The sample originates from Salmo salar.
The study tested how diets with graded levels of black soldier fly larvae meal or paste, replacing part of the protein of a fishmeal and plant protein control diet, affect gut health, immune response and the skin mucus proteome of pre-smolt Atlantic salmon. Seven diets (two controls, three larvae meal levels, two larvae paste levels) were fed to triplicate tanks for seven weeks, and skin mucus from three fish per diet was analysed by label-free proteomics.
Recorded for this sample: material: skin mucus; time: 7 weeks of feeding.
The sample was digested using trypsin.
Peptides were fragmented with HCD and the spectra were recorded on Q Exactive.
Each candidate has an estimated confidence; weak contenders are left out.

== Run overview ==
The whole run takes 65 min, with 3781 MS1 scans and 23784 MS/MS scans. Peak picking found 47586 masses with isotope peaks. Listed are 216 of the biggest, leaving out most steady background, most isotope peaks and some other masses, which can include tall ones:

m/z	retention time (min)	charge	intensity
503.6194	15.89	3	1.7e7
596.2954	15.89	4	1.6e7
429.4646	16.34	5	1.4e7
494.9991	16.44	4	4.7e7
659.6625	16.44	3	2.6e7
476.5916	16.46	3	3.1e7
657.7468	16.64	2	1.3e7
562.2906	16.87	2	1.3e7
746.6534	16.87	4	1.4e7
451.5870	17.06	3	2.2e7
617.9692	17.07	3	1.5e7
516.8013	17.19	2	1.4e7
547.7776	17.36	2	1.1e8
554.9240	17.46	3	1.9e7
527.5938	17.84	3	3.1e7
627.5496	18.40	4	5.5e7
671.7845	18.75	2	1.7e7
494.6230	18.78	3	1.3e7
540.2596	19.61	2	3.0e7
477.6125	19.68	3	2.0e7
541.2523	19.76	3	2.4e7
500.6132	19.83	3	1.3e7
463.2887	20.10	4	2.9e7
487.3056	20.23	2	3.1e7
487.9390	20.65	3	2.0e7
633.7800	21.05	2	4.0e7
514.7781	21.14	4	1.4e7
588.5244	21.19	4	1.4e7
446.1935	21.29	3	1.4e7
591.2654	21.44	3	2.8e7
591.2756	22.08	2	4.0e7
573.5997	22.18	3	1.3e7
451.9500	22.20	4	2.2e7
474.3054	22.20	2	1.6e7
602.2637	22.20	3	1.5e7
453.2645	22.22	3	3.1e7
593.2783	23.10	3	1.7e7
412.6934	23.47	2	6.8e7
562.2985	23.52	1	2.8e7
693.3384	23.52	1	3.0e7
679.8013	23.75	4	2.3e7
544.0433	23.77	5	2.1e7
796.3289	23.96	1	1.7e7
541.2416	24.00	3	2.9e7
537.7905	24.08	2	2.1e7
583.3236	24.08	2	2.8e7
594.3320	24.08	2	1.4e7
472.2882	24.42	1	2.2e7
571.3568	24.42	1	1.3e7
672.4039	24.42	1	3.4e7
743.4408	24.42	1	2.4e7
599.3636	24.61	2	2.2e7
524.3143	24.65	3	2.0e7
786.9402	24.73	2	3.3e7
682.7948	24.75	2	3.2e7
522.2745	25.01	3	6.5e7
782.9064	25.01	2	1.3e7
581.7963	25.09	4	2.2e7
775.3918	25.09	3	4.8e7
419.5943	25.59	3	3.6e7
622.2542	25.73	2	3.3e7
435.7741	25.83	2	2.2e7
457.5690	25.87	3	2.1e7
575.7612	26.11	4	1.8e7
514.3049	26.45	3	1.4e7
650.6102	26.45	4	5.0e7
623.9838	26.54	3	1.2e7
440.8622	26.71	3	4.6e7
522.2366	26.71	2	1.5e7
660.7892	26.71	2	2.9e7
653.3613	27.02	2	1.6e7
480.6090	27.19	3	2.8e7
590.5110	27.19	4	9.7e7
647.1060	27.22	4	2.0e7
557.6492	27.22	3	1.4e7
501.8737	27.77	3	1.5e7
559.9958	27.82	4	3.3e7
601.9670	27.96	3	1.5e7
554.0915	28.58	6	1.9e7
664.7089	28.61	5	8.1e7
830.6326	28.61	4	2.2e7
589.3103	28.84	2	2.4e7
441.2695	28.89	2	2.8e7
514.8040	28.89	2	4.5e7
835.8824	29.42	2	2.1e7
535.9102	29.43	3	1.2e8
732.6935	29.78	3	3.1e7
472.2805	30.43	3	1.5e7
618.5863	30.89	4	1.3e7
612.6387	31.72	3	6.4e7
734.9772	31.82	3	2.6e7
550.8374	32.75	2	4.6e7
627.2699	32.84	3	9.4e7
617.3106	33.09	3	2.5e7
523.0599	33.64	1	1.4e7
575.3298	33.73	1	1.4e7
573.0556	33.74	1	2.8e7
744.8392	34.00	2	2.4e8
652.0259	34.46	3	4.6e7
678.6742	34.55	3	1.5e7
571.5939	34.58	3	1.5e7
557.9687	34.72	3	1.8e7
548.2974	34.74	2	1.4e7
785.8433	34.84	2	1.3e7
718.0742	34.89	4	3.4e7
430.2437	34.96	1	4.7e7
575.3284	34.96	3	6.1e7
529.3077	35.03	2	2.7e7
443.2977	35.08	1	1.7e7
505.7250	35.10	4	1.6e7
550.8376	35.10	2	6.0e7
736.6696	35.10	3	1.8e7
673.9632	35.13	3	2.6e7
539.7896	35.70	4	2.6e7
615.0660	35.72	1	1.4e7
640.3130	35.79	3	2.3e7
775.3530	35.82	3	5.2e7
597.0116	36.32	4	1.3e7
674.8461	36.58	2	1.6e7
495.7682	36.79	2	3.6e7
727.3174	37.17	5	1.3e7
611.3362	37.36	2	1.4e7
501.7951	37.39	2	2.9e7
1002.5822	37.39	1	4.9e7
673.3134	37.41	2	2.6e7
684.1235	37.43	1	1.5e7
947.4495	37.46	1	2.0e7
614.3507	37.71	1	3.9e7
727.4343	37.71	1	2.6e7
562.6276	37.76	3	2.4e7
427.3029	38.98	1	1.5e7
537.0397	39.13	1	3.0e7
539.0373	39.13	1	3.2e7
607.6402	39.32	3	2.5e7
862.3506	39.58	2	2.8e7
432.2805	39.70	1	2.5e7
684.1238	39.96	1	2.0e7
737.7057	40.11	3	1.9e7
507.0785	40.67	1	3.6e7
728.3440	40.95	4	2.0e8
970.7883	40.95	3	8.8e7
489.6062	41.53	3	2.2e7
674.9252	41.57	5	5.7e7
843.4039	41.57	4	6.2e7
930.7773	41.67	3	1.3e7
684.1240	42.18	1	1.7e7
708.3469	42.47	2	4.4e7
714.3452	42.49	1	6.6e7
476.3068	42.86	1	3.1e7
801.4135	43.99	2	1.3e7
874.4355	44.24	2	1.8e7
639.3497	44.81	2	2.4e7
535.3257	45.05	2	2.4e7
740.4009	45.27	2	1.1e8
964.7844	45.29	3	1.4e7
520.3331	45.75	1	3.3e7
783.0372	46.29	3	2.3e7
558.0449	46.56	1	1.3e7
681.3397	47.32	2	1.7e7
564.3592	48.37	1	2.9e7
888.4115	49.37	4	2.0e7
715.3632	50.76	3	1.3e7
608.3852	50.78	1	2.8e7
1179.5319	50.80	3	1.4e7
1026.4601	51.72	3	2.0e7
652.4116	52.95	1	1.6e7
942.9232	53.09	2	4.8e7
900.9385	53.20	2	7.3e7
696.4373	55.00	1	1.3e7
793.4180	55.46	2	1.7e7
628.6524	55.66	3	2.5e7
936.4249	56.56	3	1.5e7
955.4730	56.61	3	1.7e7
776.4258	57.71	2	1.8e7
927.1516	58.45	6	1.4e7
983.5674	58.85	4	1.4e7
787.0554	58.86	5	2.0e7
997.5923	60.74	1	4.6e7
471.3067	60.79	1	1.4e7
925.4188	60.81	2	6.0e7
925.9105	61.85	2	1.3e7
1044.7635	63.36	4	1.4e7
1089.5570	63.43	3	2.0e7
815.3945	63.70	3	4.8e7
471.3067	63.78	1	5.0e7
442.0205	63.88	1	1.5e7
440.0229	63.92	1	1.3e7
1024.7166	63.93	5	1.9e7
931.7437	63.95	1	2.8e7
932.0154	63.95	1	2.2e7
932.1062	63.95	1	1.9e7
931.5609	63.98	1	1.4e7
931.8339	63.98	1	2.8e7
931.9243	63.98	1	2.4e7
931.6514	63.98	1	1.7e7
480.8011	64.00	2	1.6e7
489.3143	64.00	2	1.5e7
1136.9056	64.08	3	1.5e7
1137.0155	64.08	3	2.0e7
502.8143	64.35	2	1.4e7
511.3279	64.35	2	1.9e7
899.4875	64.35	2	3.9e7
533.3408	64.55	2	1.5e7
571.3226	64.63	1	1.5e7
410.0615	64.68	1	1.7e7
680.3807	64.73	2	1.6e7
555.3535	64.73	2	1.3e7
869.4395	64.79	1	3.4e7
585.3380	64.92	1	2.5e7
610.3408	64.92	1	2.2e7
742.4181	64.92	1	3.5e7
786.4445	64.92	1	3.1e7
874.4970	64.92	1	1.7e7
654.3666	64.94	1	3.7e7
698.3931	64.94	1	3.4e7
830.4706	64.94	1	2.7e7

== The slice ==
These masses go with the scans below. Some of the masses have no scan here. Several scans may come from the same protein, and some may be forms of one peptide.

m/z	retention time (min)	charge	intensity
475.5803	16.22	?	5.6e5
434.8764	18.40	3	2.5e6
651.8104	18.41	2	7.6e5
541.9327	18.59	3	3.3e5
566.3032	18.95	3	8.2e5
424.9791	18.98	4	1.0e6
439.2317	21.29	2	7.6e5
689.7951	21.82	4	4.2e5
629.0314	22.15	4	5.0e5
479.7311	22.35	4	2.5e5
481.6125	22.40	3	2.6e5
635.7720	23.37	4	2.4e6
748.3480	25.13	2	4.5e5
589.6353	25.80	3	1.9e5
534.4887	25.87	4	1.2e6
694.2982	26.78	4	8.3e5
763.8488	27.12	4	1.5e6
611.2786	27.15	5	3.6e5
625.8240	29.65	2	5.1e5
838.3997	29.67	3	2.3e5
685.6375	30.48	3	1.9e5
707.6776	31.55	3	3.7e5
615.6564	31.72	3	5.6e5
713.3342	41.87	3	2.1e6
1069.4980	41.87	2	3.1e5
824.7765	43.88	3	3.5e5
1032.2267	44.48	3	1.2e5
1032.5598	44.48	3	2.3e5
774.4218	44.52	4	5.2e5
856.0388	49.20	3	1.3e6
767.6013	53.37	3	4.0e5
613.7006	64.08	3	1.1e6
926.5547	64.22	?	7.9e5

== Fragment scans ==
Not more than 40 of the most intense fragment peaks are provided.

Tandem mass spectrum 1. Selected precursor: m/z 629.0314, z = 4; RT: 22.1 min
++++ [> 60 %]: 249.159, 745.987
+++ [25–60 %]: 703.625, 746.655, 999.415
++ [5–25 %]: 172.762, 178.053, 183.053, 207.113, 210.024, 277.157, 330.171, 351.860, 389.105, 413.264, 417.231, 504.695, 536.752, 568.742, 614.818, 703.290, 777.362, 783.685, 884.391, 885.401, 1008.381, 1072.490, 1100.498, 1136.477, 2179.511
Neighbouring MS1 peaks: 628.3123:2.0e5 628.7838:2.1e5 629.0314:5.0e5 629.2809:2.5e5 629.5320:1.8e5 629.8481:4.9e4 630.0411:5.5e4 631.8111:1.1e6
Explained peaks:
884.391: y_6
999.415: y_7
1136.477: y_8
568.742: y_8++
745.987: y_16+++
783.685: y_17+++
277.157: b_2
249.159: a_2
885.401: y_6 M+1
Possible identities:
1. YISFEERQWHHDC(+57.02)FNC(+57.02)RK via the M+1 peak (fairly confident, 90%)

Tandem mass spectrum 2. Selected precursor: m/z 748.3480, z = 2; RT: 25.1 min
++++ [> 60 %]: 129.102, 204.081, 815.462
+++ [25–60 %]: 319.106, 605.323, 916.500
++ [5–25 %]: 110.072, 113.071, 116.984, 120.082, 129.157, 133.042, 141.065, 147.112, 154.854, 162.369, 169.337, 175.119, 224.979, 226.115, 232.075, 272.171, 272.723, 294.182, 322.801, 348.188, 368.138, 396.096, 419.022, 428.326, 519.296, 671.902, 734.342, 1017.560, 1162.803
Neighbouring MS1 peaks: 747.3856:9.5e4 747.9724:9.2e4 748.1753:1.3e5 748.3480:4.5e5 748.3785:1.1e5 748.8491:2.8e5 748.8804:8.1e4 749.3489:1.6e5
Explained peaks:
147.112: y_1
348.188: y_4
605.323: y_7
815.462: y_9
916.500: y_10
1017.560: y_11
232.075: b_2
319.106: b_3
129.102: y_1-H2O
133.042: a_1
204.081: a_2
Possible identities:
1. C(+57.02)ASC(+57.02)TTPISGLGGSK (confident, 99%)

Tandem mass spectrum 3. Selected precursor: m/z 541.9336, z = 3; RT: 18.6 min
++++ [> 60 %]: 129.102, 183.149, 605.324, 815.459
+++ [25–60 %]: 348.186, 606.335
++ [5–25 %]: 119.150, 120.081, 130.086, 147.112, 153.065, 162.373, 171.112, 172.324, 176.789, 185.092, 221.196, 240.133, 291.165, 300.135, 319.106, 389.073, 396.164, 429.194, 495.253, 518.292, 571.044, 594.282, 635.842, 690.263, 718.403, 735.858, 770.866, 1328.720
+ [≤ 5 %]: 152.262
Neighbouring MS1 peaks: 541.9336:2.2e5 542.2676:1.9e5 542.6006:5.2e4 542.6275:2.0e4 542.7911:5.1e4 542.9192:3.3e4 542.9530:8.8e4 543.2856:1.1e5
Against scan 2, this peptide measures about 128.10 Da heavier. Recurring here: scan 2's y_1, y_4, y_7 and y_9.
Explained peaks:
147.112: y_1
291.165: y_3
348.186: y_4
518.292: y_6
605.324: y_7
718.403: y_8
815.459: y_9
129.102: y_1-H2O
130.086: y_1-NH3
429.194: b_4-H2O
690.263: b_6-H2O
396.164: b_7-H2O++
171.112: int GL
319.106: int C(+57.02)AS
Possible identities:
1. KC(+57.02)ASC(+57.02)TTPISGLGGSK (fairly confident, 90%)

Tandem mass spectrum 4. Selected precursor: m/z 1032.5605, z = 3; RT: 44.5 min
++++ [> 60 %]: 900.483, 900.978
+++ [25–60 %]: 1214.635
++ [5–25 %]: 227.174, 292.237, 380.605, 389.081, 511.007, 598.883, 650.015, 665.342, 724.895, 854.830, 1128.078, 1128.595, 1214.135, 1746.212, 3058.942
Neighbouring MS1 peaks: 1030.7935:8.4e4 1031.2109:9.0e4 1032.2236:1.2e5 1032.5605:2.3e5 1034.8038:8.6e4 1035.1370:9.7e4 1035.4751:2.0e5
Explained peaks:
900.483: y_15++
1128.078: y_20++
1214.135: y_22++
227.174: b_2
900.978: y_15++ M+1
1214.635: y_22++ M+1
Possible identities:
1. LLEAQIATGGIIDPVYSHRVPVEVAYQR via the M+1 peak (tentative, 45%)
2. LLEAQIATGGIIDPVYSHRVPVEVAYQ(+0.98)R (doubtful, 15%)

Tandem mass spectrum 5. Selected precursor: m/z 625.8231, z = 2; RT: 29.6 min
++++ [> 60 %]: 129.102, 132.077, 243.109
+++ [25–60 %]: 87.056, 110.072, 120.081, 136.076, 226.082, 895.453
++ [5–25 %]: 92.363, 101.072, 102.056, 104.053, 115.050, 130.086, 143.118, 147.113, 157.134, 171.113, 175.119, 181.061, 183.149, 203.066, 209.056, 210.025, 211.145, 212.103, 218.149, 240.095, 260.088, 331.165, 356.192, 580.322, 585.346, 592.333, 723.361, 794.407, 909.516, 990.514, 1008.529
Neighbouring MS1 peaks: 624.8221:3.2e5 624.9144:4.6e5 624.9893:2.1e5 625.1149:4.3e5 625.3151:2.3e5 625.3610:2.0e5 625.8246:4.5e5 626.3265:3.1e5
Explained peaks:
147.113: y_1
218.149: y_2
592.333: y_6
723.361: y_7
794.407: y_8
895.453: y_9
1008.529: y_10
243.109: b_2
356.192: b_3
129.102: y_1-H2O
130.086: y_1-NH3
990.514: y_10-H2O
226.082: b_2-NH3
87.056: a_1
101.072: immonium Q
104.053: immonium M
Possible identities:
1. NQLTAMSSSLAK (confident, 99%)

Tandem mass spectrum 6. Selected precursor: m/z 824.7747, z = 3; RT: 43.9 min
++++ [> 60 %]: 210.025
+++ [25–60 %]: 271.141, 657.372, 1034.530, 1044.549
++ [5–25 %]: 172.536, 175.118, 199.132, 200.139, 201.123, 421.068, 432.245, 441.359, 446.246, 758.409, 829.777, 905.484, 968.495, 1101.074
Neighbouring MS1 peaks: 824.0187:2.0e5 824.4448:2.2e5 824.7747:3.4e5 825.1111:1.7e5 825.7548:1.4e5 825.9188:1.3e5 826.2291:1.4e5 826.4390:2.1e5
Explained peaks:
175.118: y_1
657.372: y_6
758.409: y_7
905.484: y_8
1034.530: y_9
1044.549: y_18++
1101.074: y_19++
271.141: b_3
201.123: int SL
Possible identities:
1. GVNIGALNRDLKWEFTPGQSLR via the M+1 peak (fairly confident, 90%)

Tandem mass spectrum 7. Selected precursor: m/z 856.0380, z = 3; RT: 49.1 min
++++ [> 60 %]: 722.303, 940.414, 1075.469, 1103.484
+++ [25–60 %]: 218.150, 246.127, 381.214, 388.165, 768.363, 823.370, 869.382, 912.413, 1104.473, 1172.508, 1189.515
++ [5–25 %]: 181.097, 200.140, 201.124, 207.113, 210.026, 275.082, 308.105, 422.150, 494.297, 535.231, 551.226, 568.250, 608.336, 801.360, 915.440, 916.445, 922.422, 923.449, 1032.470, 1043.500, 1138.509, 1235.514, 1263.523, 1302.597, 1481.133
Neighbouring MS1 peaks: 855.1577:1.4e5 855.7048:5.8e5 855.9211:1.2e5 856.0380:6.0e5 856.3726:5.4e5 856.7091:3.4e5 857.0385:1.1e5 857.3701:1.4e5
Explained peaks:
218.150: y_2
381.214: y_3
494.297: y_4
608.336: y_5
768.363: y_6
915.440: y_7
1075.469: y_8
1189.515: y_9
1302.597: y_10
722.303: b_6
869.382: b_7
940.414: b_8
1103.484: b_9
1263.523: b_10
200.140: y_2-H2O
201.124: y_2-NH3
1235.514: a_10
275.082: int NC(+57.02)
308.105: int C(+57.02)F
388.165: int C(+57.02)LN
422.150: int NC(+57.02)F
535.231: int LNC(+57.02)F
551.226: int YC(+57.02)LN
916.445: y_7 M+1
Possible identities:
1. FTSRDDFAYC(+57.02)LNC(+57.02)FC(+57.02)NLYAK via the M+1 peak (confident, 99%)

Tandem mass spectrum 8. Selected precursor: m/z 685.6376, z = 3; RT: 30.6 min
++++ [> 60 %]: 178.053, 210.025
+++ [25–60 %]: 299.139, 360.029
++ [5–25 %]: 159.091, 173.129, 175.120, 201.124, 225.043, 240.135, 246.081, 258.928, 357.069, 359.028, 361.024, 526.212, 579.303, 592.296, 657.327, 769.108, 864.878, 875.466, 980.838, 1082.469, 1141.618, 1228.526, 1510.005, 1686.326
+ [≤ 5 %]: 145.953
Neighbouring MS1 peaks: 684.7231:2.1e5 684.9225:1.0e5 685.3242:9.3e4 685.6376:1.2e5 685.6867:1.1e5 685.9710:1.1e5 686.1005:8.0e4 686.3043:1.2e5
Explained peaks: no ion series assigned
Possible identities: unassigned

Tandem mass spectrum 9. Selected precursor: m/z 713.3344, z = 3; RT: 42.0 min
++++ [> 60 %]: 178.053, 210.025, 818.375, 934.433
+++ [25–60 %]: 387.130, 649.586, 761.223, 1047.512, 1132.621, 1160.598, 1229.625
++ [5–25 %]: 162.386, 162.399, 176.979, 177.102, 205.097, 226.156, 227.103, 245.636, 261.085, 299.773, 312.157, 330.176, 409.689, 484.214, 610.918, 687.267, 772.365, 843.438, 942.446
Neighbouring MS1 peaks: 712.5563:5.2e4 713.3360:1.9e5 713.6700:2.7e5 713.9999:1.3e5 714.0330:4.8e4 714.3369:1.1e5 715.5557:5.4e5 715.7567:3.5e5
Explained peaks:
818.375: y_7
409.689: y_7++
205.097: b_2
934.433: b_8
1047.512: b_9
1160.598: b_10
177.102: a_2
Possible identities:
1. GFLTERDDILC(+57.02)PEC(+57.02)GKDI (fairly confident, 90%)

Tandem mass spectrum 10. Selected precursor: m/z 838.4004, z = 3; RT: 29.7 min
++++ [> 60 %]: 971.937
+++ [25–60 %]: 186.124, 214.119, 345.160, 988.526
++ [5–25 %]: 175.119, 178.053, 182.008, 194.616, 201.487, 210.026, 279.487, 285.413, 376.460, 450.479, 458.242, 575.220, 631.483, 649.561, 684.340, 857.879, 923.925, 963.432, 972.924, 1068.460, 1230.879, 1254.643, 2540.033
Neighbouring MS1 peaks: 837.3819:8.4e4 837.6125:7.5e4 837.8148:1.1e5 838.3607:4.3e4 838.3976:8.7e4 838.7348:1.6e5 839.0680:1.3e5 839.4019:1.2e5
Explained peaks:
175.119: y_1
988.526: y_8
971.937: y_18++
214.119: b_2
345.160: b_3
458.242: b_4
963.432: y_18-NH3++
186.124: a_2
Possible identities:
1. NVMLLPMGSSDDGAHSQNEKLNR (fairly confident, 90%)

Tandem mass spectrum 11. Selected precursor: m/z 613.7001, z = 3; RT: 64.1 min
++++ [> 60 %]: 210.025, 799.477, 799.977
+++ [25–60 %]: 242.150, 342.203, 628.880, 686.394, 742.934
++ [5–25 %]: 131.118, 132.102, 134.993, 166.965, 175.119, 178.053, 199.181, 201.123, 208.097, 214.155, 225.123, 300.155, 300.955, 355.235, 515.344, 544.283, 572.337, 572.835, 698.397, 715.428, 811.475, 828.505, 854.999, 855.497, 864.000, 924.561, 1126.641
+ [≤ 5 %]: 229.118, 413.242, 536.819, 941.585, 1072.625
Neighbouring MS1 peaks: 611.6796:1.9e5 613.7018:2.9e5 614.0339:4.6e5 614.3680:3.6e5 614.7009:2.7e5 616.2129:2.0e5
Explained peaks:
175.119: y_1
515.344: y_4
715.428: y_6
828.505: y_7
941.585: y_8
1072.625: y_9
536.819: y_9++
572.337: y_10++
628.880: y_11++
686.394: y_12++
742.934: y_13++
799.477: y_14++
242.150: b_2
355.235: b_3
698.397: y_6-NH3
811.475: y_7-NH3
924.561: y_8-NH3
1126.641: y_10-NH3
854.999: y_15-NH3++
225.123: b_2-NH3
214.155: a_2
201.123: int ID-CO
229.118: int ID
300.155: int DIA
342.203: int IID
413.242: int IDIA
572.835: y_10++ M+1
799.977: y_14++ M+1
855.497: y_15-NH3++ M+1
Possible identities:
1. IQIIDIAMILAEAIRR (confident, 99%)

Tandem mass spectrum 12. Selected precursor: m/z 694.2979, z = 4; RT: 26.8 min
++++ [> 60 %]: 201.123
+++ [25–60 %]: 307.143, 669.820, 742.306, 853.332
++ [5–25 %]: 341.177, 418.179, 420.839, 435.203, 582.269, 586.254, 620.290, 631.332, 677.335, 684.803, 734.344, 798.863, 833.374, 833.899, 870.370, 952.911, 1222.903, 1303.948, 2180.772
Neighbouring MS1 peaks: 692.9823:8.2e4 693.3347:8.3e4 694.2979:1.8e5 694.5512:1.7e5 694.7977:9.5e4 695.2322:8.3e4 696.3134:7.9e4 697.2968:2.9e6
Explained peaks:
307.143: y_2
435.203: y_3
582.269: y_4
742.306: y_5
870.370: y_6
669.820: b_10++
734.344: b_11++
798.863: b_12++
586.254: b_13+++
418.179: y_3-NH3
853.332: y_6-NH3
201.123: a_2
Possible identities:
1. DLSYKDRHWHEEC(+57.02)FQC(+57.02)FQC(+57.02)K via the M+1 peak (fairly confident, 90%)

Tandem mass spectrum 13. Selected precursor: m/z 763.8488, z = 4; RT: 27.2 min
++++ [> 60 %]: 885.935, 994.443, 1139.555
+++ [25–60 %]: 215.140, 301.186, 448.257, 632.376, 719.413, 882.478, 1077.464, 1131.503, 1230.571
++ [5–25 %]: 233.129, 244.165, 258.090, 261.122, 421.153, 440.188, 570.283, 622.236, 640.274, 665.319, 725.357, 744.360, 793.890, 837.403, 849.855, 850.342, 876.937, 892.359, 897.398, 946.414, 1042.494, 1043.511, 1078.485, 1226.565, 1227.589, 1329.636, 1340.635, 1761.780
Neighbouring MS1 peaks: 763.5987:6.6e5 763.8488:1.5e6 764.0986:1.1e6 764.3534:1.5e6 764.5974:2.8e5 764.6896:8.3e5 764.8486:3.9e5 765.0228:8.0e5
Explained peaks:
244.165: y_2
301.186: y_3
448.257: y_4
632.376: y_6
719.413: y_7
882.478: y_8
1042.494: y_9
1139.555: y_10
570.283: y_10++
1226.565: y_11
1340.635: y_12
946.414: y_26+++
215.140: b_2
725.357: b_8
233.129: int PY-CO
258.090: int PC(+57.02)
261.122: int PY
421.153: int PYC(+57.02)
Possible identities:
1. TLSAGSHAEHDGKPYC(+57.02)NSPC(+57.02)YSALFGPK via the M+1 peak (fairly confident, 90%)

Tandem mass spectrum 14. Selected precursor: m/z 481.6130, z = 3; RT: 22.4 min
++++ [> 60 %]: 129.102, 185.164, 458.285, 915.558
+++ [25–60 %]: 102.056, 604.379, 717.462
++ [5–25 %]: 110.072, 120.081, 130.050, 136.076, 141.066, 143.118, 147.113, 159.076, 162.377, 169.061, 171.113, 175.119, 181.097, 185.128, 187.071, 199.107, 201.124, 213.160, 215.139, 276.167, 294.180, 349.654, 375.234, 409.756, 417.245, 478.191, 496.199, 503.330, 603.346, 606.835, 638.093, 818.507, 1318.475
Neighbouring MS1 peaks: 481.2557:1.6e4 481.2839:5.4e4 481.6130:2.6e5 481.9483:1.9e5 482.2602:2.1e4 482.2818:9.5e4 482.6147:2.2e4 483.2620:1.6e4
Explained peaks:
175.119: y_1
276.167: y_2
375.234: y_3
503.330: y_4
604.379: y_5
717.462: y_6
818.507: y_7
409.756: y_7++
915.558: y_8
458.285: y_8++
213.160: b_2
294.180: y_5-NH3++
606.835: y_11-H2O++
185.164: a_2
159.076: int EG-CO
169.061: int EG-H2O
171.113: int PT-CO
181.097: int PT-H2O
187.071: int EG
199.107: int PT
201.124: int VT
215.139: int TI
102.056: immonium E
Possible identities:
1. VIEGEPTITKVTR (confident, 99%)

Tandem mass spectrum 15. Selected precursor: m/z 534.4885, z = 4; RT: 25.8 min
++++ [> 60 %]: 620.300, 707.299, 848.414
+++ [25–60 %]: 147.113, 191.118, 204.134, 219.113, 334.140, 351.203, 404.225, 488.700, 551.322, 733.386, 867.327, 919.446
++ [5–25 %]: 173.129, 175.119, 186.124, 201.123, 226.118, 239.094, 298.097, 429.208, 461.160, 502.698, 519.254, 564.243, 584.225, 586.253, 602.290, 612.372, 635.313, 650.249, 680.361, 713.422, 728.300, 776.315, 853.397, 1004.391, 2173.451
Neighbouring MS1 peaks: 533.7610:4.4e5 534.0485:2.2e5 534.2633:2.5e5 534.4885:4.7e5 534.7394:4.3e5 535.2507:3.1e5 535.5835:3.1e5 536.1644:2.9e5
Explained peaks:
147.113: y_1
204.134: y_2
351.203: y_3
551.322: y_5
680.361: y_6
429.208: b_3
707.299: b_5
867.327: b_6
1004.391: b_7
502.698: b_7++
584.225: b_8++
728.300: b_10++
186.124: y_2-H2O
461.160: int C(+57.02)HY
564.243: int ERYD
Possible identities:
1. (+42.01)-TERYDC(+57.02)HYC(+57.02)KESLFGK (confident, 99%)

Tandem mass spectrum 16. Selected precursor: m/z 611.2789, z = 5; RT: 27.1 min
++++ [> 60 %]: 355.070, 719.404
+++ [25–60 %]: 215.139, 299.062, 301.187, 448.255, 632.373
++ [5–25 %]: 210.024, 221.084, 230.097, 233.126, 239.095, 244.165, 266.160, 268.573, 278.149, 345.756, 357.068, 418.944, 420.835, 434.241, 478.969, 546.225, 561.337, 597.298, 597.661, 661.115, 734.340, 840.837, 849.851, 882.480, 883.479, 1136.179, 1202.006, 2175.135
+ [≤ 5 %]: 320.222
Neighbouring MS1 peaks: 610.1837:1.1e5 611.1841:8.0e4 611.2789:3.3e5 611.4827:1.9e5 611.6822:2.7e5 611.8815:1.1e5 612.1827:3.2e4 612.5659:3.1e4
Explained peaks:
244.165: y_2
301.187: y_3
448.255: y_4
561.337: y_5
632.373: y_6
719.404: y_7
882.480: y_8
215.139: b_2
1202.006: b_22-NH3++
883.479: y_8 M+1
Possible identities:
1. TLSAGSHAEHDGKPYC(+57.02)NSPC(+57.02)YSALFGPK via the M+1 peak (leaning, 70%)
2. TLSAGSHAEHDGKPYC(+57.02)N(+0.98)SPC(+57.02)YSALFGPK (doubtful, 20%)

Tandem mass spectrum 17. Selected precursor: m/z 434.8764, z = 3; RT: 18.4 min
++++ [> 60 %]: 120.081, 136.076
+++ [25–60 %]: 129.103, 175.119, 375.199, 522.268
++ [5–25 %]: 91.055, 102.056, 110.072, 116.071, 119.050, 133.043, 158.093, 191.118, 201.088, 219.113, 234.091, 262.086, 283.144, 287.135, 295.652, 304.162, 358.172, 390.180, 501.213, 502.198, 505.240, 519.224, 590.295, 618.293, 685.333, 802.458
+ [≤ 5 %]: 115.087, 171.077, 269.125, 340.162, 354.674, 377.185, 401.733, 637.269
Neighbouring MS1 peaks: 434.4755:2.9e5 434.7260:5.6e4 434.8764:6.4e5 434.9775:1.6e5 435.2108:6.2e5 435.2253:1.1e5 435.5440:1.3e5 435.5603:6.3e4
Explained peaks:
175.119: y_1
304.162: y_2
375.199: y_3
522.268: y_4
685.333: y_5
262.086: b_2
390.180: b_3
519.224: b_4
618.293: b_5
158.093: y_1-NH3
287.135: y_2-NH3
358.172: y_3-NH3
505.240: y_4-NH3
501.213: b_4-H2O
502.198: b_4-NH3
133.043: a_1
234.091: a_2
590.295: a_5
191.118: int FA-CO
201.088: int AE
219.113: int FA
102.056: immonium E
120.081: immonium F
136.076: immonium Y
Possible identities:
1. C(+57.02)TKEVYFAER (confident, 99%)

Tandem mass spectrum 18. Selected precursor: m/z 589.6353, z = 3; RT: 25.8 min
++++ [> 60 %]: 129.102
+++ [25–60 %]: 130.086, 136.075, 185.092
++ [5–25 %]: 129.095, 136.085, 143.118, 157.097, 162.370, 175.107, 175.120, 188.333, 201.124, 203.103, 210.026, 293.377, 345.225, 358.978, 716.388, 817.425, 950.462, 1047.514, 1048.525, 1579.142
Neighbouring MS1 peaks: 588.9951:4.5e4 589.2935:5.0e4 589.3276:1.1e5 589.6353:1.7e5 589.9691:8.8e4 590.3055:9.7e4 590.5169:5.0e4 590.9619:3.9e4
Explained peaks:
175.120: y_1
345.225: y_3
716.388: y_6
817.425: y_7
1047.514: y_9
203.103: b_2
950.462: b_9
185.092: b_2-H2O
175.107: a_2
1048.525: y_9 M+1
Possible identities:
1. TTITTTTTETSFHGIR (fairly confident, 90%)

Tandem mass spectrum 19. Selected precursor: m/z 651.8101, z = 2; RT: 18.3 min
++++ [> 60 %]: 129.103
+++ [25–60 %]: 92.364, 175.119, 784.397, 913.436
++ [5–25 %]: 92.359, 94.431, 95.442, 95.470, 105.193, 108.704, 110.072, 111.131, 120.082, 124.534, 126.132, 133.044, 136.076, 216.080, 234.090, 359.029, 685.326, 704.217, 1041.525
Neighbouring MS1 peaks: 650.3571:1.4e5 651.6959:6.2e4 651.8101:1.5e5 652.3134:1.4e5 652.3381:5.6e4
Explained peaks:
175.119: y_1
685.326: y_5
784.397: y_6
913.436: y_7
1041.525: y_8
133.044: a_1
234.090: a_2
120.082: immonium F
136.076: immonium Y
Possible identities:
1. C(+57.02)TKEVYFAER (confident, 99%)

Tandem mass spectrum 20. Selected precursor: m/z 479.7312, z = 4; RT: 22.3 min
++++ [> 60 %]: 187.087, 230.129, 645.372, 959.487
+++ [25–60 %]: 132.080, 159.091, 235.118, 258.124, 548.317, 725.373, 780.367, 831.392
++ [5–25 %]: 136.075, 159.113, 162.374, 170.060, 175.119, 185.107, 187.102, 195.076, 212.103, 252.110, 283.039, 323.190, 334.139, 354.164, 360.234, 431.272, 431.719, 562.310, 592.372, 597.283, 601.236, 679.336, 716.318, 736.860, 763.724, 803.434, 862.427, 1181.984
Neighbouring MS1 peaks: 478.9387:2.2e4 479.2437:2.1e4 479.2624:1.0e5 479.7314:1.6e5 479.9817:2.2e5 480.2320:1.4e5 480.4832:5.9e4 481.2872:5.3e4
Explained peaks:
360.234: y_3
431.272: y_4
562.310: y_5
725.373: y_6
862.427: y_7
431.719: y_7++
959.487: y_8
679.336: y_11++
736.860: y_12++
780.367: y_13++
258.124: b_2
597.283: y_10-NH3++
230.129: a_2
235.118: int HP
252.110: int NH
136.075: immonium Y
159.091: immonium W
Possible identities:
1. AWVSDFNHPHYMAGRK (confident, 99%)

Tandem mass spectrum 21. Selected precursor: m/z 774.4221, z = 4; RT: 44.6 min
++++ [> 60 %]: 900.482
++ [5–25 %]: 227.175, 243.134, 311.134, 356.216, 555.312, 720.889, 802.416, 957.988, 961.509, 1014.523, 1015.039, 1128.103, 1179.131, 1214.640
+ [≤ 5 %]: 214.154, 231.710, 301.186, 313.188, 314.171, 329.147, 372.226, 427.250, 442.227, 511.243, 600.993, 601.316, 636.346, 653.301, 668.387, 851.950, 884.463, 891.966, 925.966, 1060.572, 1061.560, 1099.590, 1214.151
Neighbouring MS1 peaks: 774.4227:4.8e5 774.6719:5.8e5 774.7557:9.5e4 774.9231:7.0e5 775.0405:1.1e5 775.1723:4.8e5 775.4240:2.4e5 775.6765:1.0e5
Explained peaks:
636.346: y_5
961.509: y_8
1060.572: y_9
720.889: y_12++
802.416: y_13++
851.950: y_14++
900.482: y_15++
957.988: y_16++
1014.523: y_17++
1099.590: y_19++
1128.103: y_20++
1214.151: y_22++
227.175: b_2
356.216: b_3
427.250: b_4
555.312: b_5
668.387: b_6
891.966: y_15-NH3++
243.134: int LE
311.134: int EAQ-H2O
313.188: int AQI
314.171: int LEA
329.147: int EAQ
442.227: int LEAQ
Possible identities:
1. LLEAQIATGGIIDPVYSHRVPVEVAYQR (confident, 99%)

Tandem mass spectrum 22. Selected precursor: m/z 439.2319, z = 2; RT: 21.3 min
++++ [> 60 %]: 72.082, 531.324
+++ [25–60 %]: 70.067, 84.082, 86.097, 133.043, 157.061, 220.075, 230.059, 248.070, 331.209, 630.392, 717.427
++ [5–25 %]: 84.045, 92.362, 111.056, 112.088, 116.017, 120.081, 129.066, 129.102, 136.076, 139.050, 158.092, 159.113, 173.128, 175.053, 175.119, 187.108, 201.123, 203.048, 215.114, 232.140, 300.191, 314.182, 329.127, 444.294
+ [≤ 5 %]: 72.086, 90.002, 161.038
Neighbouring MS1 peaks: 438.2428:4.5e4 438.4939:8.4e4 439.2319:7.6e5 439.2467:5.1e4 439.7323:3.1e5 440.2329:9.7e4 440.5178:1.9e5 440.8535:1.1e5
Explained peaks:
175.119: y_1
232.140: y_2
331.209: y_3
444.294: y_4
531.324: y_5
630.392: y_6
717.427: y_7
248.070: b_2
158.092: y_1-NH3
215.114: y_2-NH3
314.182: y_3-NH3
230.059: b_2-H2O
329.127: b_3-H2O
133.043: a_1
220.075: a_2
159.113: int SV-CO
173.128: int SL-CO
187.108: int SV
201.123: int SL
300.191: int VSL
72.082: immonium V
86.097: immonium L/I
112.088: immonium R-NH3
Possible identities:
1. C(+57.02)SVSLVGR (confident, 99%)

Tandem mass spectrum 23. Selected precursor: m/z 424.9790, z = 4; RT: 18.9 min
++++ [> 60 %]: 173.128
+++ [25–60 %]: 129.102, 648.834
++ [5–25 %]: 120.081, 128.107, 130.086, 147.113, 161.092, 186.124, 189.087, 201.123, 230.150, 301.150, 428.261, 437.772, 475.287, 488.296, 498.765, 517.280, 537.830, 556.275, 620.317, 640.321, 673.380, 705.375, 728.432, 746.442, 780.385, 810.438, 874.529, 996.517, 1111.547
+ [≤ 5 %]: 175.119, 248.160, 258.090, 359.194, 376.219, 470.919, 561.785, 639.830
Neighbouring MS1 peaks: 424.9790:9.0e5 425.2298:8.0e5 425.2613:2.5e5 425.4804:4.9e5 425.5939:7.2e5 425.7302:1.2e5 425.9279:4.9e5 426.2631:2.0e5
Explained peaks:
147.113: y_1
517.280: y_4
673.380: y_5
810.438: y_6
996.517: y_7
498.765: y_7++
1111.547: y_8
556.275: y_8++
648.834: y_10++
705.375: y_11++
201.123: b_2
129.102: y_1-H2O
130.086: y_1-NH3
639.830: y_10-H2O++
640.321: y_10-NH3++
173.128: a_2
161.092: int TS-CO
186.124: int GK
189.087: int TS
258.090: int PC(+57.02)
301.150: int GKD
359.194: int TSLG
Possible identities:
1. VTSLGKDWHRPC(+57.02)LK (confident, 99%)
Probably co-isolated: SLVTKGTLVQTK, 3+, precursor 425.59. Ions: y_2 248.160, y_3 376.219, y_4 475.287, y_7 746.442, y_8 874.529

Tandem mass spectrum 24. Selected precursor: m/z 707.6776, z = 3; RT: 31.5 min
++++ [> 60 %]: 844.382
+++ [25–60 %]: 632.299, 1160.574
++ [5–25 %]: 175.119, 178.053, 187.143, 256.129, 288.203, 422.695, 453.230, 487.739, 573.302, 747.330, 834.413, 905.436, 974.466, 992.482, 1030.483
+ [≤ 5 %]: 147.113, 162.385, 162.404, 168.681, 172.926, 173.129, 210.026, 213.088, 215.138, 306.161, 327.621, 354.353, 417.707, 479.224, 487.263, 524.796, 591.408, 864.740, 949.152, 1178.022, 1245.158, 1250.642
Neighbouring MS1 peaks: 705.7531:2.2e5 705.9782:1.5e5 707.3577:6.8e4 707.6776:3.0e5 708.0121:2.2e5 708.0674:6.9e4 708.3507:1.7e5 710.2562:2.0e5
Explained peaks:
175.119: y_1
632.299: y_6
747.330: y_7
844.382: y_8
422.695: y_8++
1030.483: y_10
573.302: b_5
834.413: b_7
417.707: b_7++
453.230: b_8++
992.482: b_9
974.466: b_9-H2O
487.739: b_9-H2O++
1160.574: b_11-H2O
173.129: a_2
213.088: int PD
Possible identities:
1. SLRTDFNASVSVPDSSGPER (tentative, 45%)
2. ALRTDYNASVSVPDSSGPER (tentative, 45%)

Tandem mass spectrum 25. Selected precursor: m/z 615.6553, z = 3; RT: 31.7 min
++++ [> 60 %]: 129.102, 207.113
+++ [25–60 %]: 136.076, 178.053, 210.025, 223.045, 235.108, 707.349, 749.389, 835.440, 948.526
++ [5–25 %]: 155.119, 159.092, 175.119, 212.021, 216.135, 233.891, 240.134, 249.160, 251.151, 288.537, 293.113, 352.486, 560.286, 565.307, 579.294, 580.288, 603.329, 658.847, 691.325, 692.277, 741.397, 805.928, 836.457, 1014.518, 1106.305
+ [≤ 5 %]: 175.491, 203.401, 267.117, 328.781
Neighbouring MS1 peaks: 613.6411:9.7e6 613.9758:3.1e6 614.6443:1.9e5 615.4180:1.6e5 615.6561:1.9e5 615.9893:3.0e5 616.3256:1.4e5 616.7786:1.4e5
Explained peaks:
175.119: y_1
579.294: y_4
707.349: y_5
835.440: y_6
948.526: y_7
603.329: y_9++
749.389: y_11++
805.928: y_12++
235.108: b_2
658.847: y_10-H2O++
207.113: a_2
293.113: int YE
136.076: immonium Y
Possible identities:
1. SFIYEEKLKQFQER (confident, 99%)

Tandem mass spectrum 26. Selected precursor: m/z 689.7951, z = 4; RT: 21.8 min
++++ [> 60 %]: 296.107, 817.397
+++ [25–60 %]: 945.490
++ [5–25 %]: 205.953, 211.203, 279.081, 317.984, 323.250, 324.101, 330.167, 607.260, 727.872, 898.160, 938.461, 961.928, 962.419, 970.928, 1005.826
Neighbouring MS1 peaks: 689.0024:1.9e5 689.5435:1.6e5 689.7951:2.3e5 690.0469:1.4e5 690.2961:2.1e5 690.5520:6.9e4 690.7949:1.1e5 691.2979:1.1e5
Explained peaks:
607.260: y_5
817.397: y_7
945.490: y_8
324.101: b_2
961.928: y_16-NH3++
296.107: a_2
330.167: int ESL
Possible identities:
1. C(+57.02)YESLYSNTC(+57.02)EDC(+57.02)KKPIGC(+57.02)NTR via the M+1 peak (tentative, 55%)

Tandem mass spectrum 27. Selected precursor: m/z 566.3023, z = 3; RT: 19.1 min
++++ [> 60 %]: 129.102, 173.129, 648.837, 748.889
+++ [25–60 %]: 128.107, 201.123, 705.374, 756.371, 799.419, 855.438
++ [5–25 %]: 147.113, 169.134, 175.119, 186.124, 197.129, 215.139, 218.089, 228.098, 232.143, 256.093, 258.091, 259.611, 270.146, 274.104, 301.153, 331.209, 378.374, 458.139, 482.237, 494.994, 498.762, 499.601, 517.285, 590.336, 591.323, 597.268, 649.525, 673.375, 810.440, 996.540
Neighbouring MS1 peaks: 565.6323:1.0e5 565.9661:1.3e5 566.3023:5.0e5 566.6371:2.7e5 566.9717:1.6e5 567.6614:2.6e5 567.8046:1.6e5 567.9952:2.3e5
The same neutral mass as scan 23, at another charge and at about the same time. Shared peaks include that scan's b_2, y_1, y_4, y_5, y_6, y_7++, y_10++ and y_11++.
Explained peaks:
147.113: y_1
517.285: y_4
673.375: y_5
810.440: y_6
498.762: y_7++
648.837: y_10++
705.374: y_11++
748.889: y_12++
499.601: y_12+++
799.419: y_13++
201.123: b_2
129.102: y_1-H2O
270.146: b_3-H2O
173.129: a_2
186.124: int GK
258.091: int PC(+57.02)
301.153: int GKD
Possible identities:
1. VTSLGKDWHRPC(+57.02)LK (confident, 99%)

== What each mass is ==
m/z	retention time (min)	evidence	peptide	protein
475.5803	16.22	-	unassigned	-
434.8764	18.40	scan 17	C(+57.02)TKEVYFAER	CRIP1
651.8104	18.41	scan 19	C(+57.02)TKEVYFAER	CRIP1
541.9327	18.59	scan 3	KC(+57.02)ASC(+57.02)TTPISGLGGSK	FHL2
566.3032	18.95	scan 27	VTSLGKDWHRPC(+57.02)LK	CRIP1
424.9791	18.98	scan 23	VTSLGKDWHRPC(+57.02)LK	CRIP1
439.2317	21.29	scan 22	C(+57.02)SVSLVGR	FHL2
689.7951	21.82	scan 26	C(+57.02)YESLYSNTC(+57.02)EDC(+57.02)KKPIGC(+57.02)NTR via the M+1 peak (uncertain)	FHL2, if the peptide is right
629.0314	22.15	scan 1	YISFEERQWHHDC(+57.02)FNC(+57.02)RK via the M+1 peak	FHL2
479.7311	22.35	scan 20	AWVSDFNHPHYMAGRK	Cytosolic non-specific dipeptidase (A0A1S3PZH2)
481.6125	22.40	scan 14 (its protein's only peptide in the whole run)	VIEGEPTITKVTR	Periostin isoform X1 (A0A1S3NRT7) (rests on one peptide)
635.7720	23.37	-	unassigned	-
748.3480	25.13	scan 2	C(+57.02)ASC(+57.02)TTPISGLGGSK	FHL2
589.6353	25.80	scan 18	TTITTTTTETSFHGIR	eppk1
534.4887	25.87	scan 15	(+42.01)-TERYDC(+57.02)HYC(+57.02)KESLFGK	FHL2
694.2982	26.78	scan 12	DLSYKDRHWHEEC(+57.02)FQC(+57.02)FQC(+57.02)K via the M+1 peak	FHL2
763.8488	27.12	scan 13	TLSAGSHAEHDGKPYC(+57.02)NSPC(+57.02)YSALFGPK via the M+1 peak	CRIP1
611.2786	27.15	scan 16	TLSAGSHAEHDGKPYC(+57.02)NSPC(+57.02)YSALFGPK via the M+1 peak (uncertain)	CRIP1
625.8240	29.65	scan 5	NQLTAMSSSLAK	Eukaryotic translation initiation factor 3 subunit A (A0A1S3RRZ4)
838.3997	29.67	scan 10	NVMLLPMGSSDDGAHSQNEKLNR	Cytosolic non-specific dipeptidase (A0A1S3PZH2)
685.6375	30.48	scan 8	unassigned	-
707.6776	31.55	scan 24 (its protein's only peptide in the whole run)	SLRTDFNASVSVPDSSGPER (only a guess)	HNRPK, if the peptide is right (rests on one peptide)
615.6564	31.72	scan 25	SFIYEEKLKQFQER	Eukaryotic translation initiation factor 3 subunit A (A0A1S3RRZ4)
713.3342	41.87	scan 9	GFLTERDDILC(+57.02)PEC(+57.02)GKDI	FHL2
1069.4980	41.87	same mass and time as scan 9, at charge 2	GFLTERDDILC(+57.02)PEC(+57.02)GKDI	FHL2
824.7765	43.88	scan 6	GVNIGALNRDLKWEFTPGQSLR via the M+1 peak	H(+)-transporting two-sector ATPase (A0A1S3L1F9)
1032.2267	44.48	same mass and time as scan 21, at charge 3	LLEAQIATGGIIDPVYSHRVPVEVAYQR	eppk1
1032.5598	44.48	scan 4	LLEAQIATGGIIDPVYSHRVPVEVAYQR via the M+1 peak (only a guess)	eppk1, if the peptide is right
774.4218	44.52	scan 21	LLEAQIATGGIIDPVYSHRVPVEVAYQR	eppk1
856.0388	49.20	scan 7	FTSRDDFAYC(+57.02)LNC(+57.02)FC(+57.02)NLYAK via the M+1 peak	FHL2
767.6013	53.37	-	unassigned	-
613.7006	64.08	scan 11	IQIIDIAMILAEAIRR	PRPS2
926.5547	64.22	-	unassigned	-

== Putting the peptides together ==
- Scans 1, 2, 3, 7, 9, 12, 15 and 22: 8 peptides of Four and a half LIM domains protein 2 (FHL2, B5X859). These scans cover residues 2-17, 53-72 and 200-279 of its 279 residues. Scan 26 may belong here too.
- Scans 5 and 25: 2 peptides of Eukaryotic translation initiation factor 3 subunit A (LOC106604689, A0A1S3RRZ4). These scans cover residues 521-532 and 769-782 of its 1264 residues.
- Scans 10 and 20: 2 peptides of Cytosolic non-specific dipeptidase (LOC106588296, A0A1S3PZH2). These scans cover residues 384-399 and 431-453 of its 474 residues.
- Scans 13, 16, 17, 19, 23 and 27: 3 peptides of Cysteine-rich protein 1 (CRIP1, C0H7Q9). These scans cover residues 58-81 and 88-115 of its 129 residues.
- Scans 18 and 21: 2 peptides of LOW QUALITY PROTEIN: epiplakin (eppk1, A0A1S3M1G1). These scans cover residues 1668-1695 and 1851-1866 of its 7396 residues. Scan 4 may belong here too.